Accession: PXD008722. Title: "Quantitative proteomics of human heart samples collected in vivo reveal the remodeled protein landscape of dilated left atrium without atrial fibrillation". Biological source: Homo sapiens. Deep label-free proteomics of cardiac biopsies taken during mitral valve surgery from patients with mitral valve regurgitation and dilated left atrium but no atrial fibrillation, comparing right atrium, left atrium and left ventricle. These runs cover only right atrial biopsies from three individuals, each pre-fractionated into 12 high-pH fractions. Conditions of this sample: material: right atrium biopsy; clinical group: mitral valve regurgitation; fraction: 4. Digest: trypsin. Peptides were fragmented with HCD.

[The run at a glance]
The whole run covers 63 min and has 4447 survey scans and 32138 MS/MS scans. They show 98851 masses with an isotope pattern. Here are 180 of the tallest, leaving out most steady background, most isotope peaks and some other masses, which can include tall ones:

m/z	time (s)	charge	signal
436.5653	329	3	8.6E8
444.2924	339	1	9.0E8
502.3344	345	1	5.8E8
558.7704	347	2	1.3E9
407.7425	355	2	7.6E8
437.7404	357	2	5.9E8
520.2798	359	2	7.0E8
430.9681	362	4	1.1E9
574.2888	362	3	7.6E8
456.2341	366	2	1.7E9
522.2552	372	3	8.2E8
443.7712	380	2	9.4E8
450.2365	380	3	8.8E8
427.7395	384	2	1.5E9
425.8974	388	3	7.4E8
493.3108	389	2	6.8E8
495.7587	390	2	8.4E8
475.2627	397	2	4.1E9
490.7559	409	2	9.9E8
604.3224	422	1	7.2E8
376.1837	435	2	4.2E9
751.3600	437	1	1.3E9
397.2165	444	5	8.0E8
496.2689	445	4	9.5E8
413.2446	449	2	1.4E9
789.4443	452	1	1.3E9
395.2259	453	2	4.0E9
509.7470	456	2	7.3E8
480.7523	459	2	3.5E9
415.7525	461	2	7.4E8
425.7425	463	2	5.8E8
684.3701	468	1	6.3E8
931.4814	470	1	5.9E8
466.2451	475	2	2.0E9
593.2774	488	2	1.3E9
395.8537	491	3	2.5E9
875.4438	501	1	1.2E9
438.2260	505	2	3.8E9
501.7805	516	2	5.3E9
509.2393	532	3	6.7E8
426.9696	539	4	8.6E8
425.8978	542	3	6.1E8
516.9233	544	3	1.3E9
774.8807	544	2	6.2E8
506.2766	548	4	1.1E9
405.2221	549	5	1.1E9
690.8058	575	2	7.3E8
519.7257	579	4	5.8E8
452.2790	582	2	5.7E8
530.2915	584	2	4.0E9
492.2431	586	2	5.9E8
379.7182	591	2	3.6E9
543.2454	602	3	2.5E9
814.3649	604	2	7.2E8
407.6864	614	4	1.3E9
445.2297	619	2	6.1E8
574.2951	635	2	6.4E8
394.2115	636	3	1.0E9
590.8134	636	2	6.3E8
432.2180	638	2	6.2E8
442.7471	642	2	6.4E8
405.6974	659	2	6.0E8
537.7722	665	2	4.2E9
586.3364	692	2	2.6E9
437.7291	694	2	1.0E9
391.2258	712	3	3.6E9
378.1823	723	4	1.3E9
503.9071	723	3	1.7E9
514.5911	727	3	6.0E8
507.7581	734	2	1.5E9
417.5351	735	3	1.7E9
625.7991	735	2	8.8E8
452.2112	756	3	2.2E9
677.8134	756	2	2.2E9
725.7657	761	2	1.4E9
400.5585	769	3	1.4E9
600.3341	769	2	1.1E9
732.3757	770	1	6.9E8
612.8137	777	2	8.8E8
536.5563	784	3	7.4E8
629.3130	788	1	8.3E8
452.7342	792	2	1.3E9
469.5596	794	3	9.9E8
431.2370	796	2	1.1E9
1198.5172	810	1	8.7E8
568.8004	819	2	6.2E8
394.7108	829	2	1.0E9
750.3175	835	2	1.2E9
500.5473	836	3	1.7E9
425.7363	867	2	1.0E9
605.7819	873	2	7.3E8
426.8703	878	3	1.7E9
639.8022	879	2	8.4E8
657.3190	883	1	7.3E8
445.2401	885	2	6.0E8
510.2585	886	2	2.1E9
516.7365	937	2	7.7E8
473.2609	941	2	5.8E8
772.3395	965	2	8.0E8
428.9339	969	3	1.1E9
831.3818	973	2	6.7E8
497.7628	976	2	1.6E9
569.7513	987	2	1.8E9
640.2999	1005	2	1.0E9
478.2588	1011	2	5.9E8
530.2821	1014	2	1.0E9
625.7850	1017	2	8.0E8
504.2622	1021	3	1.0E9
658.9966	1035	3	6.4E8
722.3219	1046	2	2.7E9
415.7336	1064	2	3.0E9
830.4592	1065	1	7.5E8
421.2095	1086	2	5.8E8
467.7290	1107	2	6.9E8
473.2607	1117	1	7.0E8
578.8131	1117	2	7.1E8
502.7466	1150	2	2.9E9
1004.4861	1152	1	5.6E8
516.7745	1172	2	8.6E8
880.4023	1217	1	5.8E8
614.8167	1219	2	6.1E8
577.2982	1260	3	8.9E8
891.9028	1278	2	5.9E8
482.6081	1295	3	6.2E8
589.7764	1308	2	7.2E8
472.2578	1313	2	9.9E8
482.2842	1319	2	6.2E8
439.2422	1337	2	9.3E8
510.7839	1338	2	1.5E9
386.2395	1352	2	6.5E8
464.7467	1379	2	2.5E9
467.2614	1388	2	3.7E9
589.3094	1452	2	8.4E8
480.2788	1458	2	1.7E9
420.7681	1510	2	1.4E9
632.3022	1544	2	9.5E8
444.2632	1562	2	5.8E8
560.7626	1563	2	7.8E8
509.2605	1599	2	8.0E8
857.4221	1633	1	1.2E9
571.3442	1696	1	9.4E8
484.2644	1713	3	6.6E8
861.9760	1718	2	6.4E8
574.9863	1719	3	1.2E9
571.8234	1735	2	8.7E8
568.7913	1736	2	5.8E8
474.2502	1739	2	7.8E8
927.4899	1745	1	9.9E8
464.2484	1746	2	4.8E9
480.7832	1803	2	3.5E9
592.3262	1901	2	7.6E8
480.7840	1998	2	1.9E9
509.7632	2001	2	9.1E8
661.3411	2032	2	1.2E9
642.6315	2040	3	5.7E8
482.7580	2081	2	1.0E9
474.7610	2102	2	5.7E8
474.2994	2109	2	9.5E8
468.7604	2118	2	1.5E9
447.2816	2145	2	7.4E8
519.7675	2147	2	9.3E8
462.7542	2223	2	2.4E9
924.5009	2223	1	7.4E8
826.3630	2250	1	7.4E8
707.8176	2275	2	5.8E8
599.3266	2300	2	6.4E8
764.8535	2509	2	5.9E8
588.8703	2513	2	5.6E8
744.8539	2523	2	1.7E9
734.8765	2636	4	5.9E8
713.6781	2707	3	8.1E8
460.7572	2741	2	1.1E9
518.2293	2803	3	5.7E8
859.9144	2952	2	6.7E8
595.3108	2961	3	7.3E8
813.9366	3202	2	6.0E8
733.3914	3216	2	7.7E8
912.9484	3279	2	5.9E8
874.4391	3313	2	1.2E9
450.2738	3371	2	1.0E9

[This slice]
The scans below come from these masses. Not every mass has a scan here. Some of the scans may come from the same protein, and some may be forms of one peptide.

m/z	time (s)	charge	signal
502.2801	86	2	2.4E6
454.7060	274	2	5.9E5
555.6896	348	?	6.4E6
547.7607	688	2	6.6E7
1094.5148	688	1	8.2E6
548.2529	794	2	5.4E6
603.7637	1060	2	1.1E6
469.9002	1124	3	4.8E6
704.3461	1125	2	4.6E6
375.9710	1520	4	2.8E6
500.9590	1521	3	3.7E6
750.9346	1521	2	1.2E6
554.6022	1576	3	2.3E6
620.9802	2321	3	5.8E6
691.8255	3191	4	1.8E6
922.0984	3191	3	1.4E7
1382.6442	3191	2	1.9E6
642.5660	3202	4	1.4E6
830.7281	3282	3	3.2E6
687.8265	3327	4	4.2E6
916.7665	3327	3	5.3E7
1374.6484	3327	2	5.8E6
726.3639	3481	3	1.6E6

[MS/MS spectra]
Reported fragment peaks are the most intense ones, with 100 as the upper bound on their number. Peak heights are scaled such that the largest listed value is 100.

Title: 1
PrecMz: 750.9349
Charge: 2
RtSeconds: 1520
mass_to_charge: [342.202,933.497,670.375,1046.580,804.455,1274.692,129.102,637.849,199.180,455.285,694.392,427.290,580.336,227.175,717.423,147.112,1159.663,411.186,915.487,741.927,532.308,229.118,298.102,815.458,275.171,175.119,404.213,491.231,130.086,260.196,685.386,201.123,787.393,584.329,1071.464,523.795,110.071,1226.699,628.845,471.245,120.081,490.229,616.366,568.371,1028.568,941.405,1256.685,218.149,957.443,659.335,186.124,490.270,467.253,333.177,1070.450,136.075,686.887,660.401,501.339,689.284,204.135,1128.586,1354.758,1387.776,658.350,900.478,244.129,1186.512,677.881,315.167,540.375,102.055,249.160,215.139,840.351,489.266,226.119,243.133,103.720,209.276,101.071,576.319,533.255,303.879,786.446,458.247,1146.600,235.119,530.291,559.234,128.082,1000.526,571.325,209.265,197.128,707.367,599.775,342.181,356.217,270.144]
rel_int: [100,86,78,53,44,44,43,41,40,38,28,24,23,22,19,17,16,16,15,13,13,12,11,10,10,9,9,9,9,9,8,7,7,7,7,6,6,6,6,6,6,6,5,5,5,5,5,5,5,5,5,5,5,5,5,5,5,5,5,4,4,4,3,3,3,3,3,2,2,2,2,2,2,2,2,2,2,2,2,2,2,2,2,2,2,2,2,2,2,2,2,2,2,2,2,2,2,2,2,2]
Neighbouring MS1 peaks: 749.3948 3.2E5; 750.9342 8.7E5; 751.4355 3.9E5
Best hit: ILDLIESGKKEGAK, probability 0.99
Protein: Aldehyde dehydrogenase 1A1 (ALDH1A1, P00352)
Labelled peaks: 342.202 -> b3, 933.497 -> y9, 1046.580 -> y10, 804.455 -> y8, 1274.692 -> y12, 129.102 -> y1-H2O, 637.849 -> y12++, 199.180 -> a2, 455.285 -> b4, 694.392 -> y13++, 427.290 -> a4, 580.336 -> y11++, 227.175 -> b2, 717.423 -> y7, 147.112 -> y1, 1159.663 -> y11, 915.487 -> y9-H2O, 741.927 -> p-H2O++, 532.308 -> y5, 229.118 -> int. LD, 275.171 -> y3, 404.213 -> y4, 130.086 -> y1-NH3, 685.386 -> y13-H2O++, 201.123 -> y2-NH3, 523.795 -> y10++, 1226.699 -> b11, 628.845 -> y12-H2O++, 471.245 -> int. DLIE, 568.371 -> b5, 1028.568 -> y10-H2O, 1256.685 -> y12-H2O, 218.149 -> y2, 186.124 -> int. GK, 467.253 -> y9++, 660.401 -> y6, 1354.758 -> b13, 1387.776 -> y13, 677.881 -> b13++, 315.167 -> int. KEG, 540.375 -> a5, 102.055 -> imm. E, 215.139 -> int. IE-CO, 243.133 -> int. IE, 786.446 -> y8-H2O, 458.247 -> y9-H2O++, 571.325 -> y11-H2O++, 356.217 -> int. LIE

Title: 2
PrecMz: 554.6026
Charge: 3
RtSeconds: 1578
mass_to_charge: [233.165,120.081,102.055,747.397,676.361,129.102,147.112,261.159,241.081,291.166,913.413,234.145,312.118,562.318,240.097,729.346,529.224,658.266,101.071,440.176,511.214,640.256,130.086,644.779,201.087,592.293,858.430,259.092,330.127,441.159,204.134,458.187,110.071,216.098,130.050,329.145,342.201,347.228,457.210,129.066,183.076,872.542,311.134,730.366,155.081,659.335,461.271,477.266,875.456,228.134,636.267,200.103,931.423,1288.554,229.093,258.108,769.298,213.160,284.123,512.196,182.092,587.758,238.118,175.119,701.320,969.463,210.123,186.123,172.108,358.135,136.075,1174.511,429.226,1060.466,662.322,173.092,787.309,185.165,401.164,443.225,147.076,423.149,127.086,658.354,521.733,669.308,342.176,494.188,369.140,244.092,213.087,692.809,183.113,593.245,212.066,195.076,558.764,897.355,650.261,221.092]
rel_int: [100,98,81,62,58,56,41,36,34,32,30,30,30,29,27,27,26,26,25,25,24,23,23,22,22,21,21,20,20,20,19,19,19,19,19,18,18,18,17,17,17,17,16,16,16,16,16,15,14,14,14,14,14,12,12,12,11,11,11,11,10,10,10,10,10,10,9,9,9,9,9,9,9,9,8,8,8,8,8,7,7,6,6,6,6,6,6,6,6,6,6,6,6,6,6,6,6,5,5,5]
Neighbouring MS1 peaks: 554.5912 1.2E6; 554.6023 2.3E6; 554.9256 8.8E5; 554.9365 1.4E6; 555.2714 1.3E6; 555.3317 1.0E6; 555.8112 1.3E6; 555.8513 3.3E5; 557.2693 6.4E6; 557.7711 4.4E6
Best hit: IFINNEW(ox)HDSVSGK, probability 0.90
Protein: Aldehyde dehydrogenase 1A1 (ALDH1A1, P00352)
Labelled peaks: 233.165 -> a2, 120.081 -> imm. F, 102.055 -> imm. E, 129.102 -> y1-H2O, 147.112 -> y1, 261.159 -> b2, 291.166 -> y3, 913.413 -> y8-H2O, 729.346 -> y7, 130.086 -> y1-NH3, 644.779 -> y11++, 592.293 -> y6, 204.134 -> y2, 110.071 -> imm. H, 457.210 -> y8-H2O++, 477.266 -> y5, 636.267 -> y11-NH3++, 931.423 -> y8, 1288.554 -> y11, 587.758 -> y10++, 701.320 -> y12++, 186.123 -> y2-H2O, 358.135 -> int. NNE, 1174.511 -> y10, 1060.466 -> y9, 521.733 -> y9-H2O++, 342.176 -> int. INN, 692.809 -> y12-NH3++

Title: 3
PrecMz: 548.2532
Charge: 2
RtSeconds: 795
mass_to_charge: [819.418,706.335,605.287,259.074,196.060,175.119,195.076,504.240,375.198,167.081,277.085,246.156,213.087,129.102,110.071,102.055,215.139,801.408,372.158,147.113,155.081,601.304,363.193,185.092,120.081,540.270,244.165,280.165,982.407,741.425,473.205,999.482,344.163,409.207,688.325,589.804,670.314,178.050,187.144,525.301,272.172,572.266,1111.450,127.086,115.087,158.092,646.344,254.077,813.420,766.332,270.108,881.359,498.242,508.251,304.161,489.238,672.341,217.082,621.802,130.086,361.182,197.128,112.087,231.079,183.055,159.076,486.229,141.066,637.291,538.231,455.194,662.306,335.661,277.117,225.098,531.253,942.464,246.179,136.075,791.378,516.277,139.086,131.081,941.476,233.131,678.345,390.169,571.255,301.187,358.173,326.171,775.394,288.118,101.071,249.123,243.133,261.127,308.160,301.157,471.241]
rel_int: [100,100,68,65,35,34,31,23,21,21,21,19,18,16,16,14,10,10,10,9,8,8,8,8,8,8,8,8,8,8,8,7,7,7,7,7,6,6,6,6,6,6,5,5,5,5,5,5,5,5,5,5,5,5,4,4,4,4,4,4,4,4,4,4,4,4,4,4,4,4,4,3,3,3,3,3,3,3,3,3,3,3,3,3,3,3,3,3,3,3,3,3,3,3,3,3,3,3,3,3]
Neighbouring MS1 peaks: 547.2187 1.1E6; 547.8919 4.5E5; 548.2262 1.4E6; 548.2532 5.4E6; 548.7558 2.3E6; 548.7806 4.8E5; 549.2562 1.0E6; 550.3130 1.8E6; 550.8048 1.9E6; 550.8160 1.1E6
Best hit: EM(ox)LTTQ(deam)AER, probability 0.99
Protein: Myosin regulatory light chain 2, ventricular/cardiac muscle isoform (MYL2, P10916)
Labelled peaks: 819.418 -> y7, 706.335 -> y6, 605.287 -> y5, 259.074 -> b2-H2O, 175.119 -> y1, 504.240 -> y4, 375.198 -> y3, 277.085 -> b2, 213.087 -> b2-CH4SO, 102.055 -> a1, 215.139 -> int. LT, 801.408 -> y7-H2O, 372.158 -> b3-H2O, 473.205 -> b4-H2O, 688.325 -> y6-H2O, 187.144 -> int. LT-CO, 158.092 -> y1-NH3, 304.161 -> y2, 197.128 -> int. LT-H2O, 112.087 -> imm. R-NH3, 486.229 -> y4-H2O, 233.131 -> int. M(ox)L-CO, 390.169 -> b3, 358.173 -> y3-NH3, 326.171 -> b3-CH4SO, 261.127 -> int. M(ox)L

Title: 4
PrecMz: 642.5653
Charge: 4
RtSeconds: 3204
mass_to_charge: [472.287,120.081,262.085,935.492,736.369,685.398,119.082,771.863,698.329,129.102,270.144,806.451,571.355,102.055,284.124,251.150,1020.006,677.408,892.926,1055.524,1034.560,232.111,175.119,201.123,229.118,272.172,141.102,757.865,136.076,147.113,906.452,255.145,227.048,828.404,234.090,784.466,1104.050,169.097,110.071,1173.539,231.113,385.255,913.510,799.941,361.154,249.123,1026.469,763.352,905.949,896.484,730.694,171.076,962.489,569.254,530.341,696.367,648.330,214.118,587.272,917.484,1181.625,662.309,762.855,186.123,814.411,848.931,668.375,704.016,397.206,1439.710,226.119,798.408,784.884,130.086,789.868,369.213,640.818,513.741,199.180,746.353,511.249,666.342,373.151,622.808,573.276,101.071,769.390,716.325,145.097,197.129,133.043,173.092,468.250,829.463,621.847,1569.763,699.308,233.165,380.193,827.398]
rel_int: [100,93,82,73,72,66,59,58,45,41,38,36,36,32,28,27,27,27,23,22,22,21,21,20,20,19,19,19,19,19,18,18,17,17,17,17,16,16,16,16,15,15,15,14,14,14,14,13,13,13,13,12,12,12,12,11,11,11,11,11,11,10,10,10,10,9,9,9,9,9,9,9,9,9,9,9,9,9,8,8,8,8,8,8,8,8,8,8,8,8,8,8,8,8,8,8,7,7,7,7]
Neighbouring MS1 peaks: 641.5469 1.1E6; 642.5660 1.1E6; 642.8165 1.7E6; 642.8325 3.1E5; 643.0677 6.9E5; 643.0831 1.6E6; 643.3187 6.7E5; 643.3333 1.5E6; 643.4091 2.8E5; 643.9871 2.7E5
Best hit: TC(cam)VPADINKEEEFVEEFNRLK, probability 0.99
Protein: E3 ubiquitin-protein ligase XIAP (XIAP, P98170)
Labelled peaks: 120.081 -> imm. F, 262.085 -> b2, 935.492 -> y7, 736.369 -> y18+++, 129.102 -> y1-H2O, 806.451 -> y6, 102.055 -> imm. E, 284.124 -> int. PAD, 1020.006 -> y16++, 677.408 -> y5, 1055.524 -> y17++, 1034.560 -> y8, 147.113 -> y1, 906.452 -> y14++ 13C, 234.090 -> a2, 1104.050 -> y18++, 361.154 -> b3, 905.949 -> y14++, 962.489 -> y15++, 530.341 -> y4, 917.484 -> y7-H2O, 1181.625 -> y9, 848.931 -> y13++, 704.016 -> y17+++, 397.206 -> int. PADI, 1439.710 -> y11, 784.884 -> y12++, 130.086 -> y1-NH3, 511.249 -> int. PADIN, 769.390 -> y19+++, 133.043 -> imm. C(cam), 468.250 -> y7++

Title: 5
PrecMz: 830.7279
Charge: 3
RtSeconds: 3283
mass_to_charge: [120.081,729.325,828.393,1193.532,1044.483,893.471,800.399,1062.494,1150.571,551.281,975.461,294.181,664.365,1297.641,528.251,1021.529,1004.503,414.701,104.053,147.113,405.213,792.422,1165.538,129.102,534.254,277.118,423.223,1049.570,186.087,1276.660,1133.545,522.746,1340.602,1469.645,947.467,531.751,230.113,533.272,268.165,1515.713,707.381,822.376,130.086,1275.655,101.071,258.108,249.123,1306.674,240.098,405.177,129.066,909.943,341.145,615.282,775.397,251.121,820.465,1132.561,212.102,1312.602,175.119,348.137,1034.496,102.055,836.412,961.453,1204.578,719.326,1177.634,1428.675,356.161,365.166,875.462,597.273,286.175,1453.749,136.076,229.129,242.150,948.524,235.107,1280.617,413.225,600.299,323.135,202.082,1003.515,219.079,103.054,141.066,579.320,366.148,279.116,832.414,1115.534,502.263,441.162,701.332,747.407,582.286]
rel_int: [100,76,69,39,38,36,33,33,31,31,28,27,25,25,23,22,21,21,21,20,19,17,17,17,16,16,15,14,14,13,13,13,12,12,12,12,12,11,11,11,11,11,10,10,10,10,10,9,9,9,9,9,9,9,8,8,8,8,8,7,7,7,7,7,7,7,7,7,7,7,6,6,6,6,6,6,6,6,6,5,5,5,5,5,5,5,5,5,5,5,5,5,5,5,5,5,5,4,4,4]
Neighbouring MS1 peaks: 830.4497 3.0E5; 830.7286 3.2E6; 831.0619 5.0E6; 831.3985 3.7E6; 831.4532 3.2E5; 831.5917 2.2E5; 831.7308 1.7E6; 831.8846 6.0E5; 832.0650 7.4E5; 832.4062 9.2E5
Best hit: RAGGAN(deam)SNVFSMFEQTQIQEFK, probability 0.90
Protein: Myosin regulatory light chain 2, ventricular/cardiac muscle isoform (MYL2, P10916)
Labelled peaks: 120.081 -> imm. F, 729.325 -> b8, 828.393 -> b9, 1193.532 -> b12, 1044.483 -> b11-H2O, 893.471 -> y7, 800.399 -> a9, 1062.494 -> b11, 1150.571 -> y9, 551.281 -> y4, 975.461 -> b10, 294.181 -> y2, 664.365 -> y5, 1297.641 -> y10, 528.251 -> b6, 1021.529 -> y8, 1004.503 -> y8-NH3, 414.701 -> b9++, 104.053 -> imm. M, 147.113 -> y1, 405.213 -> y3-H2O, 792.422 -> y6, 1165.538 -> a12, 129.102 -> y1-H2O, 534.254 -> y4-NH3, 277.118 -> int. FE, 423.223 -> y3, 186.087 -> int. AGG, 1133.545 -> y9-NH3, 522.746 -> b11-H2O++, 1340.602 -> b13, 1469.645 -> b14, 947.467 -> a10, 531.751 -> b11++, 230.113 -> int. QT, 533.272 -> y4-H2O, 1515.713 -> y12, 130.086 -> y1-NH3, 101.071 -> imm. Q, 258.108 -> int. EQ, 249.123 -> int. FE-CO, 240.098 -> int. EQ-H2O, 405.177 -> int. FEQ, 129.066 -> int. AG, 615.282 -> b7, 775.397 -> y6-NH3, 251.121 -> int. MF-CO, 1132.561 -> y9-H2O, 212.102 -> int. QT-H2O, 1312.602 -> a13, 348.137 -> int. FSM-H2O, 1034.496 -> a11, 102.055 -> imm. E, 961.453 -> b18-H2O++, 1428.675 -> y11, 356.161 -> b8-H2O++, 365.166 -> b8++, 875.462 -> y7-H2O, 597.273 -> b12++, 242.150 -> int. QI, 235.107 -> int. FS, 1280.617 -> y10-NH3, 413.225 -> b5, 202.082 -> int. SN, 1003.515 -> y8-H2O, 219.079 -> int. SM, 366.148 -> int. FSM, 279.116 -> int. MF, 502.263 -> y8-H2O++, 701.332 -> a8

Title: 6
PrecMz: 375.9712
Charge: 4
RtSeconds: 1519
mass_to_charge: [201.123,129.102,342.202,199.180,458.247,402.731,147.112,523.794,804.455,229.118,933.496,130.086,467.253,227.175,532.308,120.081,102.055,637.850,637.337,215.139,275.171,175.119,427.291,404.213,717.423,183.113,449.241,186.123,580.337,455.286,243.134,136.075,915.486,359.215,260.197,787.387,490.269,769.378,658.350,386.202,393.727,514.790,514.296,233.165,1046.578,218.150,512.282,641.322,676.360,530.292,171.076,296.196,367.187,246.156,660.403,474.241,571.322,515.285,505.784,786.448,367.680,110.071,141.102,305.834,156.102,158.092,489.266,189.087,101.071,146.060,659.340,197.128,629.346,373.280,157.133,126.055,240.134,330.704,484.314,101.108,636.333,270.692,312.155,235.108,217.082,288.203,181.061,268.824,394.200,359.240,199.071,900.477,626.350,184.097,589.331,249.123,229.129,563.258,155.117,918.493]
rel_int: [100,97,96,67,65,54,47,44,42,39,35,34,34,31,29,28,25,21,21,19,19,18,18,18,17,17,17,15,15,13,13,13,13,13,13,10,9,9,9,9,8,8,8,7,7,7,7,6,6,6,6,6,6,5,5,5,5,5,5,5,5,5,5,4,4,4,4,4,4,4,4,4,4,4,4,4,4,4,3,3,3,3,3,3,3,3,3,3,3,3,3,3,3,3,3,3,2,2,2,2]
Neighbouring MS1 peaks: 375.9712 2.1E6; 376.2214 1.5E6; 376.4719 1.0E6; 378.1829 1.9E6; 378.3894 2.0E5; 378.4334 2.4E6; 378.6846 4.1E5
The same neutral mass as scan 1, in a different charge state and at about the same time. Recurring here: scan 1's y7, y8, y9, y9++, y10, y10++, y11++ and y12++.
Best hit: ILDLIESGKKEGAK, probability 0.99
Protein: Aldehyde dehydrogenase 1A1 (ALDH1A1, P00352)
Labelled peaks: 201.123 -> y2-NH3, 129.102 -> y1-H2O, 342.202 -> b3, 199.180 -> a2, 458.247 -> y9-H2O++, 402.731 -> y8++, 147.112 -> y1, 523.794 -> y10++, 804.455 -> y8, 229.118 -> int. LD, 933.496 -> y9, 130.086 -> y1-NH3, 467.253 -> y9++, 227.175 -> b2, 532.308 -> y5, 102.055 -> imm. E, 637.850 -> y12++, 215.139 -> int. IE-CO, 275.171 -> y3, 427.291 -> a4, 404.213 -> y4, 717.423 -> y7, 186.123 -> int. GK, 580.337 -> y11++, 455.286 -> b4, 243.134 -> int. IE, 915.486 -> y9-H2O, 359.215 -> y7++, 386.202 -> y4-H2O, 393.727 -> y8-H2O++, 514.790 -> y10-H2O++, 514.296 -> y5-H2O, 1046.578 -> y10, 218.150 -> y2, 660.403 -> y6, 515.285 -> y5-NH3, 786.448 -> y8-H2O, 189.087 -> int. ES-CO, 330.704 -> y6++, 101.108 -> imm. K, 217.082 -> int. ES, 268.824 -> y8+++, 199.071 -> int. ES-H2O

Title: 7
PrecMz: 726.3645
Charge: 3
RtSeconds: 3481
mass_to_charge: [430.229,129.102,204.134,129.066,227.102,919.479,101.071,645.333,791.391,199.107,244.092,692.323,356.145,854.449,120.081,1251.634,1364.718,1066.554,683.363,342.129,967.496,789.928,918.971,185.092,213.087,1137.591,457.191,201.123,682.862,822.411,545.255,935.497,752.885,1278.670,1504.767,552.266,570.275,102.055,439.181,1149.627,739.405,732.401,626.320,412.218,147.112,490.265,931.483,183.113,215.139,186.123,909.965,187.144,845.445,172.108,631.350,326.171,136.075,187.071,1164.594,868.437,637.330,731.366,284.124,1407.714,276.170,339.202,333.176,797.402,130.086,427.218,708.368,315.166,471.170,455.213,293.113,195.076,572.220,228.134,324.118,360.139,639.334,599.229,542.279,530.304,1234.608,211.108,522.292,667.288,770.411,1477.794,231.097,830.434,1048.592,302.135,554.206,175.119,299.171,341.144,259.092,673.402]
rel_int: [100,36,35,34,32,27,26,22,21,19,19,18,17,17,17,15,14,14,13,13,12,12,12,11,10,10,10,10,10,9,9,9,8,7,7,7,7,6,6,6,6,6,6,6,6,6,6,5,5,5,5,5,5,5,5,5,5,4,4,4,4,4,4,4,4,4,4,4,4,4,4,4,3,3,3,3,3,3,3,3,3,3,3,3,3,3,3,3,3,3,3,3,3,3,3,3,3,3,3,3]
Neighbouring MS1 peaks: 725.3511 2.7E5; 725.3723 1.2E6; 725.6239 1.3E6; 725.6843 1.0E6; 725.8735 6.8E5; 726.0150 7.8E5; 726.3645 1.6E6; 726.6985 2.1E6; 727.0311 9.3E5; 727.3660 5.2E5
Best hit: GADPEETILNAFKVFDPEGK, probability 0.99
Protein: Myosin regulatory light chain 2, ventricular/cardiac muscle isoform (MYL2, P10916)
Labelled peaks: 430.229 -> y4, 129.102 -> y1-H2O, 204.134 -> y2, 129.066 -> b2, 227.102 -> int. PE, 919.479 -> y8, 101.071 -> a2, 645.333 -> y17+++, 791.391 -> y7, 199.107 -> int. PE-CO, 244.092 -> b3, 692.323 -> y6, 356.145 -> int. PEE, 854.449 -> y15++, 120.081 -> imm. F, 1251.634 -> y11, 1364.718 -> y12, 1066.554 -> y9, 683.363 -> int. PEETIL, 342.129 -> int. DPE, 967.496 -> y17++, 789.928 -> y14++, 918.971 -> y16++, 185.092 -> int. DP-CO, 213.087 -> int. DP, 1137.591 -> y10, 457.191 -> int. PEET, 682.862 -> y12++, 545.255 -> y5, 570.275 -> int. PEETI, 102.055 -> imm. E, 739.405 -> y13++, 626.320 -> y11++, 412.218 -> y4-H2O, 147.112 -> y1, 490.265 -> int. KVFD, 215.139 -> int. TI, 186.123 -> y2-H2O, 909.965 -> y16-H2O++, 187.144 -> int. TI-CO, 845.445 -> y15-H2O++, 187.071 -> int. AD, 284.124 -> int. ADP, 276.170 -> int. FK, 333.176 -> y3, 130.086 -> y1-NH3, 315.166 -> y3-H2O, 471.170 -> int. DPEE, 228.134 -> int. LN, 324.118 -> int. DPE-H2O, 360.139 -> int. EET, 599.229 -> b6, 1234.608 -> y11-NH3, 1477.794 -> y13, 231.097 -> int. ET, 299.171 -> int. LNA, 341.144 -> b4, 259.092 -> int. EE

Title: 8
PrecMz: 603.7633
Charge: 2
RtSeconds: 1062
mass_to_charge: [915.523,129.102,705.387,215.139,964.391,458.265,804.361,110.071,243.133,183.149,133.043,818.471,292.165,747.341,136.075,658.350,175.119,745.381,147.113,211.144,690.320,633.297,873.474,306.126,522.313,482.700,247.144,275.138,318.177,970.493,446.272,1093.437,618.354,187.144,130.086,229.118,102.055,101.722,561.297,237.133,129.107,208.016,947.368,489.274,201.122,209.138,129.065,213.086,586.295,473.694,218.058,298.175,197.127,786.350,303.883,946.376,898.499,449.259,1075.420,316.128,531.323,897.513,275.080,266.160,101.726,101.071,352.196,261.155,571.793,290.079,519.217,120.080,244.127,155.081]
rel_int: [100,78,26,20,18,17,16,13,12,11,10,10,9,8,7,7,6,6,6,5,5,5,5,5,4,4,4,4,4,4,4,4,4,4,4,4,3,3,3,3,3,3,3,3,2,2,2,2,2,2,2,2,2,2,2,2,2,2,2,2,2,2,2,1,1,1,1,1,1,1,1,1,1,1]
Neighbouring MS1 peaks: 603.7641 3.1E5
Best hit: LEC(cam)GGGPW(diox)GNK, probability 0.90
Protein: Aldehyde dehydrogenase 1A1 (ALDH1A1, P00352)
Labelled peaks: 129.102 -> y1-H2O, 215.139 -> a2, 964.391 -> y9, 804.361 -> y8, 243.133 -> b2, 133.043 -> imm. C(cam), 747.341 -> y7, 147.113 -> y1, 690.320 -> y6, 633.297 -> y5, 482.700 -> y9++, 318.177 -> y3, 1093.437 -> y10, 130.086 -> y1-NH3, 102.055 -> imm. E, 947.368 -> y9-NH3, 946.376 -> b9, 1075.420 -> y10-H2O, 275.080 -> int. C(cam)GG, 261.155 -> y2, 519.217 -> y4-NH3, 244.127 -> y2-NH3

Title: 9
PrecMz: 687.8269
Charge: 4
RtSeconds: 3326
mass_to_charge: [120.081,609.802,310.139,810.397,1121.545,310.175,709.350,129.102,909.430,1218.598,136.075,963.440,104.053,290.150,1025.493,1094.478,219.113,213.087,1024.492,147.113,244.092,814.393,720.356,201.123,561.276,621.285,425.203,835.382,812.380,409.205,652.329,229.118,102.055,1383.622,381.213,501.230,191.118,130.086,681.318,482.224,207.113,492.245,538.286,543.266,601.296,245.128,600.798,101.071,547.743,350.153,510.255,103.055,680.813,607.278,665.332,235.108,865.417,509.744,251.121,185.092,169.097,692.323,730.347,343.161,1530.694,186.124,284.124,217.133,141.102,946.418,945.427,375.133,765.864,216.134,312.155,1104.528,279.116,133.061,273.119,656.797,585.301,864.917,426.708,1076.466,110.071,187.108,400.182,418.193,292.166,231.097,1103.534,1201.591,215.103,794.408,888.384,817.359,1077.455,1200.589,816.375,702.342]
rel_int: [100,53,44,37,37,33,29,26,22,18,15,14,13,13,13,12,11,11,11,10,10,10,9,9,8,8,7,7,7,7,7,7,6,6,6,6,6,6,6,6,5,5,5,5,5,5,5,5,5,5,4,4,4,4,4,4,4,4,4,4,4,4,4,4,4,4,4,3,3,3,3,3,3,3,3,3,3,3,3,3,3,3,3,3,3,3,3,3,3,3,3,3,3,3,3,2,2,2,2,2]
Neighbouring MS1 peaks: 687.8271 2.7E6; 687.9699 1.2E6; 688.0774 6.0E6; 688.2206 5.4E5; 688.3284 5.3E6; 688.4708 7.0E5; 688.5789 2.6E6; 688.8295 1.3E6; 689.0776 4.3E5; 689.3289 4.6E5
Best hit: FSKEEVDQMFAAFPPDVTGNLDYK, probability 0.99
Protein: Myosin regulatory light chain 2, ventricular/cardiac muscle isoform (MYL2, P10916)
Labelled peaks: 120.081 -> imm. F, 609.802 -> y11++, 310.139 -> int. PPD, 810.397 -> y7, 1121.545 -> y10, 310.175 -> y2, 709.350 -> y6, 129.102 -> y1-H2O, 1218.598 -> y11, 136.075 -> imm. Y, 963.440 -> b8, 104.053 -> imm. M, 290.150 -> int. FAA, 1025.493 -> y9 13C, 1094.478 -> b9, 219.113 -> int. FA, 213.087 -> int. PD, 1024.492 -> y9, 147.113 -> y1, 244.092 -> int. DQ, 720.356 -> b6, 201.123 -> int. VT, 561.276 -> y10++, 621.285 -> b5, 425.203 -> y3, 835.382 -> b7, 409.205 -> int. PPDV, 652.329 -> y5, 229.118 -> int. EV, 102.055 -> imm. E, 1383.622 -> b12, 191.118 -> int. FA-CO, 130.086 -> y1-NH3, 482.224 -> b8++, 207.113 -> a2, 492.245 -> b4, 538.286 -> y4, 601.296 -> y11-H2O++ 13C, 245.128 -> int. FP, 600.798 -> y11-H2O++, 101.071 -> imm. Q, 547.743 -> b9++, 350.153 -> int. MFA, 510.255 -> int. PPDVT, 235.108 -> b2, 251.121 -> int. MF-CO, 185.092 -> int. PD-CO, 343.161 -> int. VDQ, 1530.694 -> b13, 217.133 -> int. FP-CO, 946.418 -> b8-NH3, 945.427 -> b8-H2O, 375.133 -> int. DQM, 216.134 -> int. SK, 312.155 -> int. PDV, 1104.528 -> y10-NH3, 279.116 -> int. MF, 273.119 -> int. TGN, 656.797 -> b11++, 1076.466 -> b9-H2O, 187.108 -> int. VD-CO, 400.182 -> int. GNLD, 418.193 -> b7++, 292.166 -> y2-H2O, 1103.534 -> y10-H2O, 1201.591 -> y11-H2O 13C, 215.103 -> int. VD, 1077.455 -> b9-NH3, 1200.589 -> y11-H2O, 702.342 -> b6-H2O

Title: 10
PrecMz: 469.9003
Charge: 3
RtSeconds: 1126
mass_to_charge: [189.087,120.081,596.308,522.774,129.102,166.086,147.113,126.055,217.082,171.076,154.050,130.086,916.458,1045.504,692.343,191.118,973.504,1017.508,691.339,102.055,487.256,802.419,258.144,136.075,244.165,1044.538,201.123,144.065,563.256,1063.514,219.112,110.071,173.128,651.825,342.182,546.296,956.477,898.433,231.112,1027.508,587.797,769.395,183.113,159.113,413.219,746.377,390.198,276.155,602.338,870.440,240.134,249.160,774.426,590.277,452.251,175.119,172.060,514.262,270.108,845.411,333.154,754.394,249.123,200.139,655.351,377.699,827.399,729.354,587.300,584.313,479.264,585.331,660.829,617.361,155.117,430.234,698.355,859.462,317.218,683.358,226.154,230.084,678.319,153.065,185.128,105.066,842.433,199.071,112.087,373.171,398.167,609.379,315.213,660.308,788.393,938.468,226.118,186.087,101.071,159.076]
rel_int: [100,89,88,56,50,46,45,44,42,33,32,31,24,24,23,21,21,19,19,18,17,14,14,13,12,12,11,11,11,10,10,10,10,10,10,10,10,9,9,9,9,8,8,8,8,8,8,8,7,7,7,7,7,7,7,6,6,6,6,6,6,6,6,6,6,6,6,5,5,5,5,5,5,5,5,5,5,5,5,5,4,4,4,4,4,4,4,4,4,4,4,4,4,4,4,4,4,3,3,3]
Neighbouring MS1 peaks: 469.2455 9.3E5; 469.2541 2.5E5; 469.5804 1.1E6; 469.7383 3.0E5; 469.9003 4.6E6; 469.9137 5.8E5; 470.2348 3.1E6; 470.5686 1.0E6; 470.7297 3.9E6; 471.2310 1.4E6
Best hit: SEFANLRAENEK, probability 0.99
Protein: Coiled-coil domain-containing protein 90B, mitochondrial (CCDC90B, Q9GZT6)
Labelled peaks: 189.087 -> a2, 120.081 -> imm. F, 596.308 -> y10++, 522.774 -> y9++, 129.102 -> y1-H2O, 147.113 -> y1, 217.082 -> b2, 130.086 -> y1-NH3, 191.118 -> int. FA-CO, 973.504 -> y8, 102.055 -> imm. E, 487.256 -> y8++, 258.144 -> y2-H2O, 1044.538 -> y9, 219.112 -> int. FA, 651.825 -> y11-H2O++, 956.477 -> y8-NH3, 1027.508 -> y9-NH3, 587.797 -> y10-NH3++, 746.377 -> y6, 390.198 -> y3, 276.155 -> y2, 590.277 -> y5, 514.262 -> y9-NH3++, 333.154 -> int. FAN, 729.354 -> y6-NH3, 587.300 -> y10-H2O++, 660.829 -> y11++, 430.234 -> y7++, 859.462 -> y7, 842.433 -> y7-NH3, 199.071 -> b2-H2O, 112.087 -> imm. R-NH3, 373.171 -> y3-NH3, 186.087 -> int. AN

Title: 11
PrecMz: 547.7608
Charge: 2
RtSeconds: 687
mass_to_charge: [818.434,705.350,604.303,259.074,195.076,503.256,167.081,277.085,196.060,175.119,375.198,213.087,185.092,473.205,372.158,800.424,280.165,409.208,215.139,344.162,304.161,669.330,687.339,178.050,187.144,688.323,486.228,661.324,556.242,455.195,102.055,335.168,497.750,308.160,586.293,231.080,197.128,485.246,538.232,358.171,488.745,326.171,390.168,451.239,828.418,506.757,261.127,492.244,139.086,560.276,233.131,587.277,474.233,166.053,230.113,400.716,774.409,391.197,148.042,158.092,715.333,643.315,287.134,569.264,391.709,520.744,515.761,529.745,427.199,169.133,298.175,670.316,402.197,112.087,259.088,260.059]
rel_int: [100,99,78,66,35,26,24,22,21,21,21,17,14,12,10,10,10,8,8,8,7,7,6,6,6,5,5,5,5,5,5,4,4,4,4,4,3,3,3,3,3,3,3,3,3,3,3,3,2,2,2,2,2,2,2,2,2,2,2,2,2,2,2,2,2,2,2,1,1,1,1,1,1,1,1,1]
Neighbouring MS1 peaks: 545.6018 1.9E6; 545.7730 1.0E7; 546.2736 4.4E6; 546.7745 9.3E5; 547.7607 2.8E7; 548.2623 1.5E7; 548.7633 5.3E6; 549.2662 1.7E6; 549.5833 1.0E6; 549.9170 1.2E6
Compared with scan 3, the neutral mass is about 0.98 Da lighter. The peaks in common include scan 3's b2, b3, y1, y2 and y3. Moved by the same mass: that scan's y4 to 503.256, y5 to 604.303, y6 to 705.350, y7 to 818.434.
Best hit: EM(ox)LTTQAER, probability 0.99
Protein: Myosin regulatory light chain 2, ventricular/cardiac muscle isoform (MYL2, P10916)
Labelled peaks: 818.434 -> y7, 705.350 -> y6, 604.303 -> y5, 259.074 -> b2-H2O, 503.256 -> y4, 277.085 -> b2, 175.119 -> y1, 375.198 -> y3, 213.087 -> b2-CH4SO, 473.205 -> b4-H2O, 372.158 -> b3-H2O, 800.424 -> y7-H2O, 215.139 -> int. LT, 304.161 -> y2, 687.339 -> y6-H2O, 187.144 -> int. LT-CO, 688.323 -> y6-NH3, 486.228 -> y4-NH3, 102.055 -> a1, 586.293 -> y5-H2O, 197.128 -> int. LT-H2O, 485.246 -> y4-H2O, 358.171 -> y3-NH3, 326.171 -> b3-CH4SO, 390.168 -> b3, 261.127 -> int. M(ox)L, 233.131 -> int. M(ox)L-CO, 587.277 -> y5-NH3, 474.233 -> y8-H2O++, 230.113 -> int. TQ, 400.716 -> y7-H2O++, 158.092 -> y1-NH3, 287.134 -> y2-NH3, 515.761 -> p-CH4SO++, 402.197 -> int. TTQA, 112.087 -> imm. R-NH3

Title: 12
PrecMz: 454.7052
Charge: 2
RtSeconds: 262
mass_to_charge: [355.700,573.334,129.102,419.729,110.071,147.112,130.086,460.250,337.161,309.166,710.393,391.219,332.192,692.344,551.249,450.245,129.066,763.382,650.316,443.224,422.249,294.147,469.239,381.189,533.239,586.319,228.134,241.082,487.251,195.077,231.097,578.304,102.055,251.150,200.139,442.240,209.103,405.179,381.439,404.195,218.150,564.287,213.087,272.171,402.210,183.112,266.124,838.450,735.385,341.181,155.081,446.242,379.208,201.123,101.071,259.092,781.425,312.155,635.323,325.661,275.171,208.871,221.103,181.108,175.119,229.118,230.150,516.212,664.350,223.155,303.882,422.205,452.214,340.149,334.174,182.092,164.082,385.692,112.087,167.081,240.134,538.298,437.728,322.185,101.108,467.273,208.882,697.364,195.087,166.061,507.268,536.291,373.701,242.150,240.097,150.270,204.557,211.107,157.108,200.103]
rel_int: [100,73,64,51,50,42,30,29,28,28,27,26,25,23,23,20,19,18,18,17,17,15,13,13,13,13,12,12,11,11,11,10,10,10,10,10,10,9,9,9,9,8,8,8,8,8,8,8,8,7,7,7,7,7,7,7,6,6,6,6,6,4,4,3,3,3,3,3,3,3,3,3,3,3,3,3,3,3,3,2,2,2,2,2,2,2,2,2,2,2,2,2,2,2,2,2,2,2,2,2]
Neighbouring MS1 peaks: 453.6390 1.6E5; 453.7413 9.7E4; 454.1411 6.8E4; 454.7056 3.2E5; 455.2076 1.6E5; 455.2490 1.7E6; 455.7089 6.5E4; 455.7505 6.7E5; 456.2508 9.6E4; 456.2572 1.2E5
Best hit: EEVEQM(ox)K, probability 0.98
Protein: Hsp70-binding protein 1 (HSPBP1, Q9NZL4)
Labelled peaks: 129.102 -> y1-H2O, 147.112 -> y1, 130.086 -> y1-NH3, 551.249 -> y4, 650.316 -> y5, 294.147 -> y2, 533.239 -> y4-H2O, 586.319 -> y5-CH4SO, 241.082 -> b2-H2O, 487.251 -> y4-CH4SO, 231.097 -> a2, 102.055 -> a1, 405.179 -> y3-NH3, 404.195 -> y3-H2O, 101.071 -> imm. Q, 259.092 -> b2, 325.661 -> y5++, 230.150 -> y2-CH4SO, 422.205 -> y3, 340.149 -> b3-H2O, 101.108 -> imm. K
Another precursor seems to contribute: AGAHLQGGAK (2+), giving 129.066 -> b2, 200.103 -> b3, 218.150 -> y2, 275.171 -> y3, 332.192 -> y4, 337.161 -> b4, 450.245 -> b5, 460.250 -> y5, 573.334 -> y6, 578.304 -> b6, 635.323 -> b7, 692.344 -> b8, 710.393 -> y7, 763.382 -> b9, 781.425 -> y8, 838.450 -> y9

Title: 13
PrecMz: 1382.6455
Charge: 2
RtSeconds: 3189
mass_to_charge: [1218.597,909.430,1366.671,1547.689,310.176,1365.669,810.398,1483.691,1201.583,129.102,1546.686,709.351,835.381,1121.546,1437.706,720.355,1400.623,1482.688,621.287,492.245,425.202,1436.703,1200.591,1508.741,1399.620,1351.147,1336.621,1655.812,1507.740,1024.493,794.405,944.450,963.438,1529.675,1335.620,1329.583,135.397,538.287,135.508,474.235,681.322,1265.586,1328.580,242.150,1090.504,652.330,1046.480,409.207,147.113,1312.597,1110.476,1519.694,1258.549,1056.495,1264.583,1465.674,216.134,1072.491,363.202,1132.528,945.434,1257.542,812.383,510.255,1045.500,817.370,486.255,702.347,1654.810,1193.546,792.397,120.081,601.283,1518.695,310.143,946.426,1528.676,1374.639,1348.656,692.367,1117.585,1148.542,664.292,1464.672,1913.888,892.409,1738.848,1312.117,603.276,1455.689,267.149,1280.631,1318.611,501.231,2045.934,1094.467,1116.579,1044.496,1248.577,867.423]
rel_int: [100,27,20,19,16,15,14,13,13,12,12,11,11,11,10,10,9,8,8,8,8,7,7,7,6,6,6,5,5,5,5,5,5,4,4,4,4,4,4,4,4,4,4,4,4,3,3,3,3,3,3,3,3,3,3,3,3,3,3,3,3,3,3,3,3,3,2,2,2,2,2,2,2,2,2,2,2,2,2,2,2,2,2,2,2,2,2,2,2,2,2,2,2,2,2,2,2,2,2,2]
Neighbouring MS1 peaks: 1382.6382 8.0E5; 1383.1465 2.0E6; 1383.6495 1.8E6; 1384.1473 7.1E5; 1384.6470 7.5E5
Compared with scan 9, the neutral mass is about 16.00 Da heavier. The peaks in common include that scan's y3, y4, y5, y6, y7, y9, y10 and y11. Moved by the same mass: scan 9's b9 to 1110.476, b12 to 1399.620, b13 to 1546.686.
Best hit: FSKEEVDQM(ox)FAAFPPDVTGNLDYK, probability 0.99
Protein: Myosin regulatory light chain 2, ventricular/cardiac muscle isoform (MYL2, P10916)
Labelled peaks: 1218.597 -> y11, 1366.671 -> y12 13C, 1547.689 -> b13 13C, 310.176 -> y2, 1365.669 -> y12, 810.398 -> y7, 1483.691 -> b13-CH4SO 13C, 129.102 -> y1-H2O, 1546.686 -> b13, 709.351 -> y6, 835.381 -> b7, 1121.546 -> y10, 1437.706 -> y13 13C, 720.355 -> b6, 1400.623 -> b12 13C, 1482.688 -> b13-CH4SO, 621.287 -> b5, 492.245 -> b4, 425.202 -> y3, 1436.703 -> y13, 1200.591 -> y11-H2O, 1508.741 -> y14 13C, 1399.620 -> b12, 1336.621 -> b12-CH4SO 13C, 1507.740 -> y14, 1024.493 -> y9, 963.438 -> b8, 1335.620 -> b12-CH4SO, 1329.583 -> b11 13C, 538.287 -> y4, 474.235 -> b4-H2O, 1265.586 -> y22++, 1328.580 -> b11, 652.330 -> y5, 1046.480 -> b9-CH4SO, 409.207 -> int. PPDV, 147.113 -> y1, 1110.476 -> b9, 1519.694 -> a13 13C, 1258.549 -> b10 13C, 1264.583 -> b11-CH4SO, 216.134 -> int. SK, 363.202 -> b3, 945.434 -> b8-H2O, 1257.542 -> b10, 510.255 -> int. PPDVT, 817.370 -> b7-H2O, 486.255 -> int. KEEV, 702.347 -> b6-H2O, 1654.810 -> y15, 1193.546 -> b10-CH4SO, 120.081 -> imm. F, 1518.695 -> a13, 1528.676 -> b13-H2O, 603.276 -> b5-H2O

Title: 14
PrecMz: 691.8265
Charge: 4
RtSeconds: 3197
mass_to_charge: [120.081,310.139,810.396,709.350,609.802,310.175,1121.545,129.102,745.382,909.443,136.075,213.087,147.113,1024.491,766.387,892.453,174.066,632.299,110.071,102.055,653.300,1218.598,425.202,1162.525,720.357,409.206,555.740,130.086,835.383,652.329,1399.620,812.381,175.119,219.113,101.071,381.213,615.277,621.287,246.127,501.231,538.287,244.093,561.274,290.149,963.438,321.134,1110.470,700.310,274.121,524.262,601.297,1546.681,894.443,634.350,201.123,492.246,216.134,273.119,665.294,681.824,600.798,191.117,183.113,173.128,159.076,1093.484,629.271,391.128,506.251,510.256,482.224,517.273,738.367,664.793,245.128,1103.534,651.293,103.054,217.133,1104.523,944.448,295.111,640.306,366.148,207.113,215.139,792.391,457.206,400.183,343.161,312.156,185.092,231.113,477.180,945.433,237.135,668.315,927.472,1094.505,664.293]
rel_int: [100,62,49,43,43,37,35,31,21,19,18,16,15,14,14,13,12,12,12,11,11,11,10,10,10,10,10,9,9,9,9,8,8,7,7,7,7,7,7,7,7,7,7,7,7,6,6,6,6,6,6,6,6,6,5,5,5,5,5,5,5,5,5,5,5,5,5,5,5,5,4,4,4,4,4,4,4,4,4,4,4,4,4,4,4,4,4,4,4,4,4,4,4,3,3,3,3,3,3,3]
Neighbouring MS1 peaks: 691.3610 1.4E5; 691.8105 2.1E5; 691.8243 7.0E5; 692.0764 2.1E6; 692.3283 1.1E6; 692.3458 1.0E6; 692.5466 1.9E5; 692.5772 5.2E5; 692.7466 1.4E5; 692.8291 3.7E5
The same neutral mass as scan 13, at another charge and at about the same time. Shared peaks include that scan's y3, y4, y5, y6, y7, y9, y10 and y11.
Best hit: FSKEEVDQM(ox)FAAFPPDVTGNLDYK, probability 0.99
Protein: Myosin regulatory light chain 2, ventricular/cardiac muscle isoform (MYL2, P10916)
Labelled peaks: 120.081 -> imm. F, 310.139 -> int. PPD, 810.396 -> y7, 709.350 -> y6, 609.802 -> y11++, 310.175 -> y2, 1121.545 -> y10, 129.102 -> y1-H2O, 136.075 -> imm. Y, 213.087 -> int. PD, 147.113 -> y1, 1024.491 -> y9, 102.055 -> imm. E, 1218.598 -> y11, 425.202 -> y3, 720.357 -> b6, 409.206 -> int. PPDV, 555.740 -> b9++, 130.086 -> y1-NH3, 835.383 -> b7, 652.329 -> y5, 1399.620 -> b12, 219.113 -> int. FA, 101.071 -> imm. Q, 621.287 -> b5, 538.287 -> y4, 244.093 -> int. DQ, 561.274 -> y10++, 290.149 -> int. FAA, 963.438 -> b8, 1110.470 -> b9, 700.310 -> b12++, 601.297 -> y11-H2O++ 13C, 1546.681 -> b13, 201.123 -> int. VT, 492.246 -> b4, 216.134 -> int. SK, 273.119 -> int. TGN, 665.294 -> b11++ 13C, 600.798 -> y11-H2O++, 191.117 -> int. FA-CO, 183.113 -> int. VT-H2O, 173.128 -> int. VT-CO, 159.076 -> int. TG, 629.271 -> b10++, 391.128 -> int. DQM(ox), 510.256 -> int. PPDVT, 482.224 -> b8++, 664.793 -> b11++, 245.128 -> int. FP, 1103.534 -> y10-H2O, 217.133 -> int. FP-CO, 1104.523 -> y10-NH3, 295.111 -> int. M(ox)F, 366.148 -> int. M(ox)FA, 207.113 -> a2, 792.391 -> y7-H2O, 457.206 -> int. FPPD, 400.183 -> int. GNLD, 343.161 -> int. VDQ, 312.156 -> int. PDV, 185.092 -> int. PD-CO, 945.433 -> b8-H2O

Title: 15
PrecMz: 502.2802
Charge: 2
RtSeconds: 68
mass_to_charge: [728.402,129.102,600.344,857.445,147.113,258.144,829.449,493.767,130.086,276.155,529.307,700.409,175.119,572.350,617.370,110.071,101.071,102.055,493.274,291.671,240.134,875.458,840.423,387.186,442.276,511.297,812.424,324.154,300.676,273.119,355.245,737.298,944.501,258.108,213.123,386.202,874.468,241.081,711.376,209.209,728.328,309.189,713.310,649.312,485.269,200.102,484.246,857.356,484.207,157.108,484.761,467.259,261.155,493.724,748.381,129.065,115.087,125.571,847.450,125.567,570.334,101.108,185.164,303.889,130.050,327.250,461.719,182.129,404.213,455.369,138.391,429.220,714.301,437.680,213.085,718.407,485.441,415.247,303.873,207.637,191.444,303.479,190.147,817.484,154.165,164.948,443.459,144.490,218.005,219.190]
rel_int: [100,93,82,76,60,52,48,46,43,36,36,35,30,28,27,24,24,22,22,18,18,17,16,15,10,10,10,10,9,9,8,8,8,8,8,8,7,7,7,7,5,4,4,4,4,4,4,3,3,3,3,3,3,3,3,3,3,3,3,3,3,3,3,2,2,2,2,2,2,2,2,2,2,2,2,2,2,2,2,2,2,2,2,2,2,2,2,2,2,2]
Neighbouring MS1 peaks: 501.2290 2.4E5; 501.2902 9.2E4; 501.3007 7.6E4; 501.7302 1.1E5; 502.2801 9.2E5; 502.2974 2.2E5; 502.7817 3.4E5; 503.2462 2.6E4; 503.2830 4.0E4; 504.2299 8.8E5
Best hit: RVVSSAQEK, probability 0.99
Protein: 5-phosphohydroxy-L-lysine phospho-lyase (PHYKPL, Q8IUZ5)
Labelled peaks: 728.402 -> b7, 129.102 -> y1-H2O, 600.344 -> b6, 857.445 -> b8, 147.113 -> y1, 258.144 -> y2-H2O, 829.449 -> a8, 493.767 -> p-NH3++, 130.086 -> y1-NH3, 276.155 -> y2, 529.307 -> b5, 700.409 -> a7, 572.350 -> a6, 101.071 -> imm. Q, 102.055 -> imm. E, 493.274 -> p-H2O++, 291.671 -> b6-H2O++, 840.423 -> b8-NH3, 387.186 -> y3-NH3, 442.276 -> b4, 511.297 -> b5-H2O, 300.676 -> b6++, 355.245 -> b3, 258.108 -> int. QE, 386.202 -> y3-H2O, 711.376 -> b7-NH3, 649.312 -> y6, 200.102 -> int. AQ, 748.381 -> y7, 847.450 -> y8, 101.108 -> imm. K, 327.250 -> a3, 404.213 -> y3

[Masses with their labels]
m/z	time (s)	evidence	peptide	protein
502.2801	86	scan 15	RVVSSAQEK	PHYKPL
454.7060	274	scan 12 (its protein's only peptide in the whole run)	EEVEQM(ox)K	HSPBP1 (rests on one peptide)
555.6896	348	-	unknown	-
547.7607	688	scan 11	EM(ox)LTTQAER	MYL2
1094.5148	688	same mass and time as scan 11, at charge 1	EM(ox)LTTQAER	MYL2
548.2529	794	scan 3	EM(ox)LTTQ(deam)AER	MYL2
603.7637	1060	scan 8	LEC(cam)GGGPW(diox)GNK	ALDH1A1
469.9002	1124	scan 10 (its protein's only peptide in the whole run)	SEFANLRAENEK	CCDC90B (rests on one peptide)
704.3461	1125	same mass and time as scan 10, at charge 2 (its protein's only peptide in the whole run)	SEFANLRAENEK	CCDC90B (rests on one peptide)
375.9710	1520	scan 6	ILDLIESGKKEGAK	ALDH1A1
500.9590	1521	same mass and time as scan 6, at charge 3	ILDLIESGKKEGAK	ALDH1A1
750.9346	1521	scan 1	ILDLIESGKKEGAK	ALDH1A1
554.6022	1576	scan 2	IFINNEW(ox)HDSVSGK	ALDH1A1
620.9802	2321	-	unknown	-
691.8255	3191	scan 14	FSKEEVDQM(ox)FAAFPPDVTGNLDYK	MYL2
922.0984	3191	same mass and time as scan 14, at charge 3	FSKEEVDQM(ox)FAAFPPDVTGNLDYK	MYL2
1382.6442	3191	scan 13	FSKEEVDQM(ox)FAAFPPDVTGNLDYK	MYL2
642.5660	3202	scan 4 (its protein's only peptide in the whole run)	TC(cam)VPADINKEEEFVEEFNRLK	XIAP (rests on one peptide)
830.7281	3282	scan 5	RAGGAN(deam)SNVFSMFEQTQIQEFK	MYL2
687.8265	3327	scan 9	FSKEEVDQMFAAFPPDVTGNLDYK	MYL2
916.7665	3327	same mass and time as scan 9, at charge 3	FSKEEVDQMFAAFPPDVTGNLDYK	MYL2
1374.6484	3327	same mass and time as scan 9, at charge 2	FSKEEVDQMFAAFPPDVTGNLDYK	MYL2
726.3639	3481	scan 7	GADPEETILNAFKVFDPEGK	MYL2

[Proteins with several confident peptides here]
- Scans 1, 2, 6 and 8: 3 peptides of Aldehyde dehydrogenase 1A1 (ALDH1A1, P00352). These scans cover residues 23-36 and 354-378 of its 501 residues.
- Scans 3, 5, 7, 9, 11, 13 and 14: 4 peptides of Myosin regulatory light chain 2, ventricular/cardiac muscle isoform (MYL2, P10916). These scans cover residues 9-30, 92-111 and 121-153 of its 166 residues.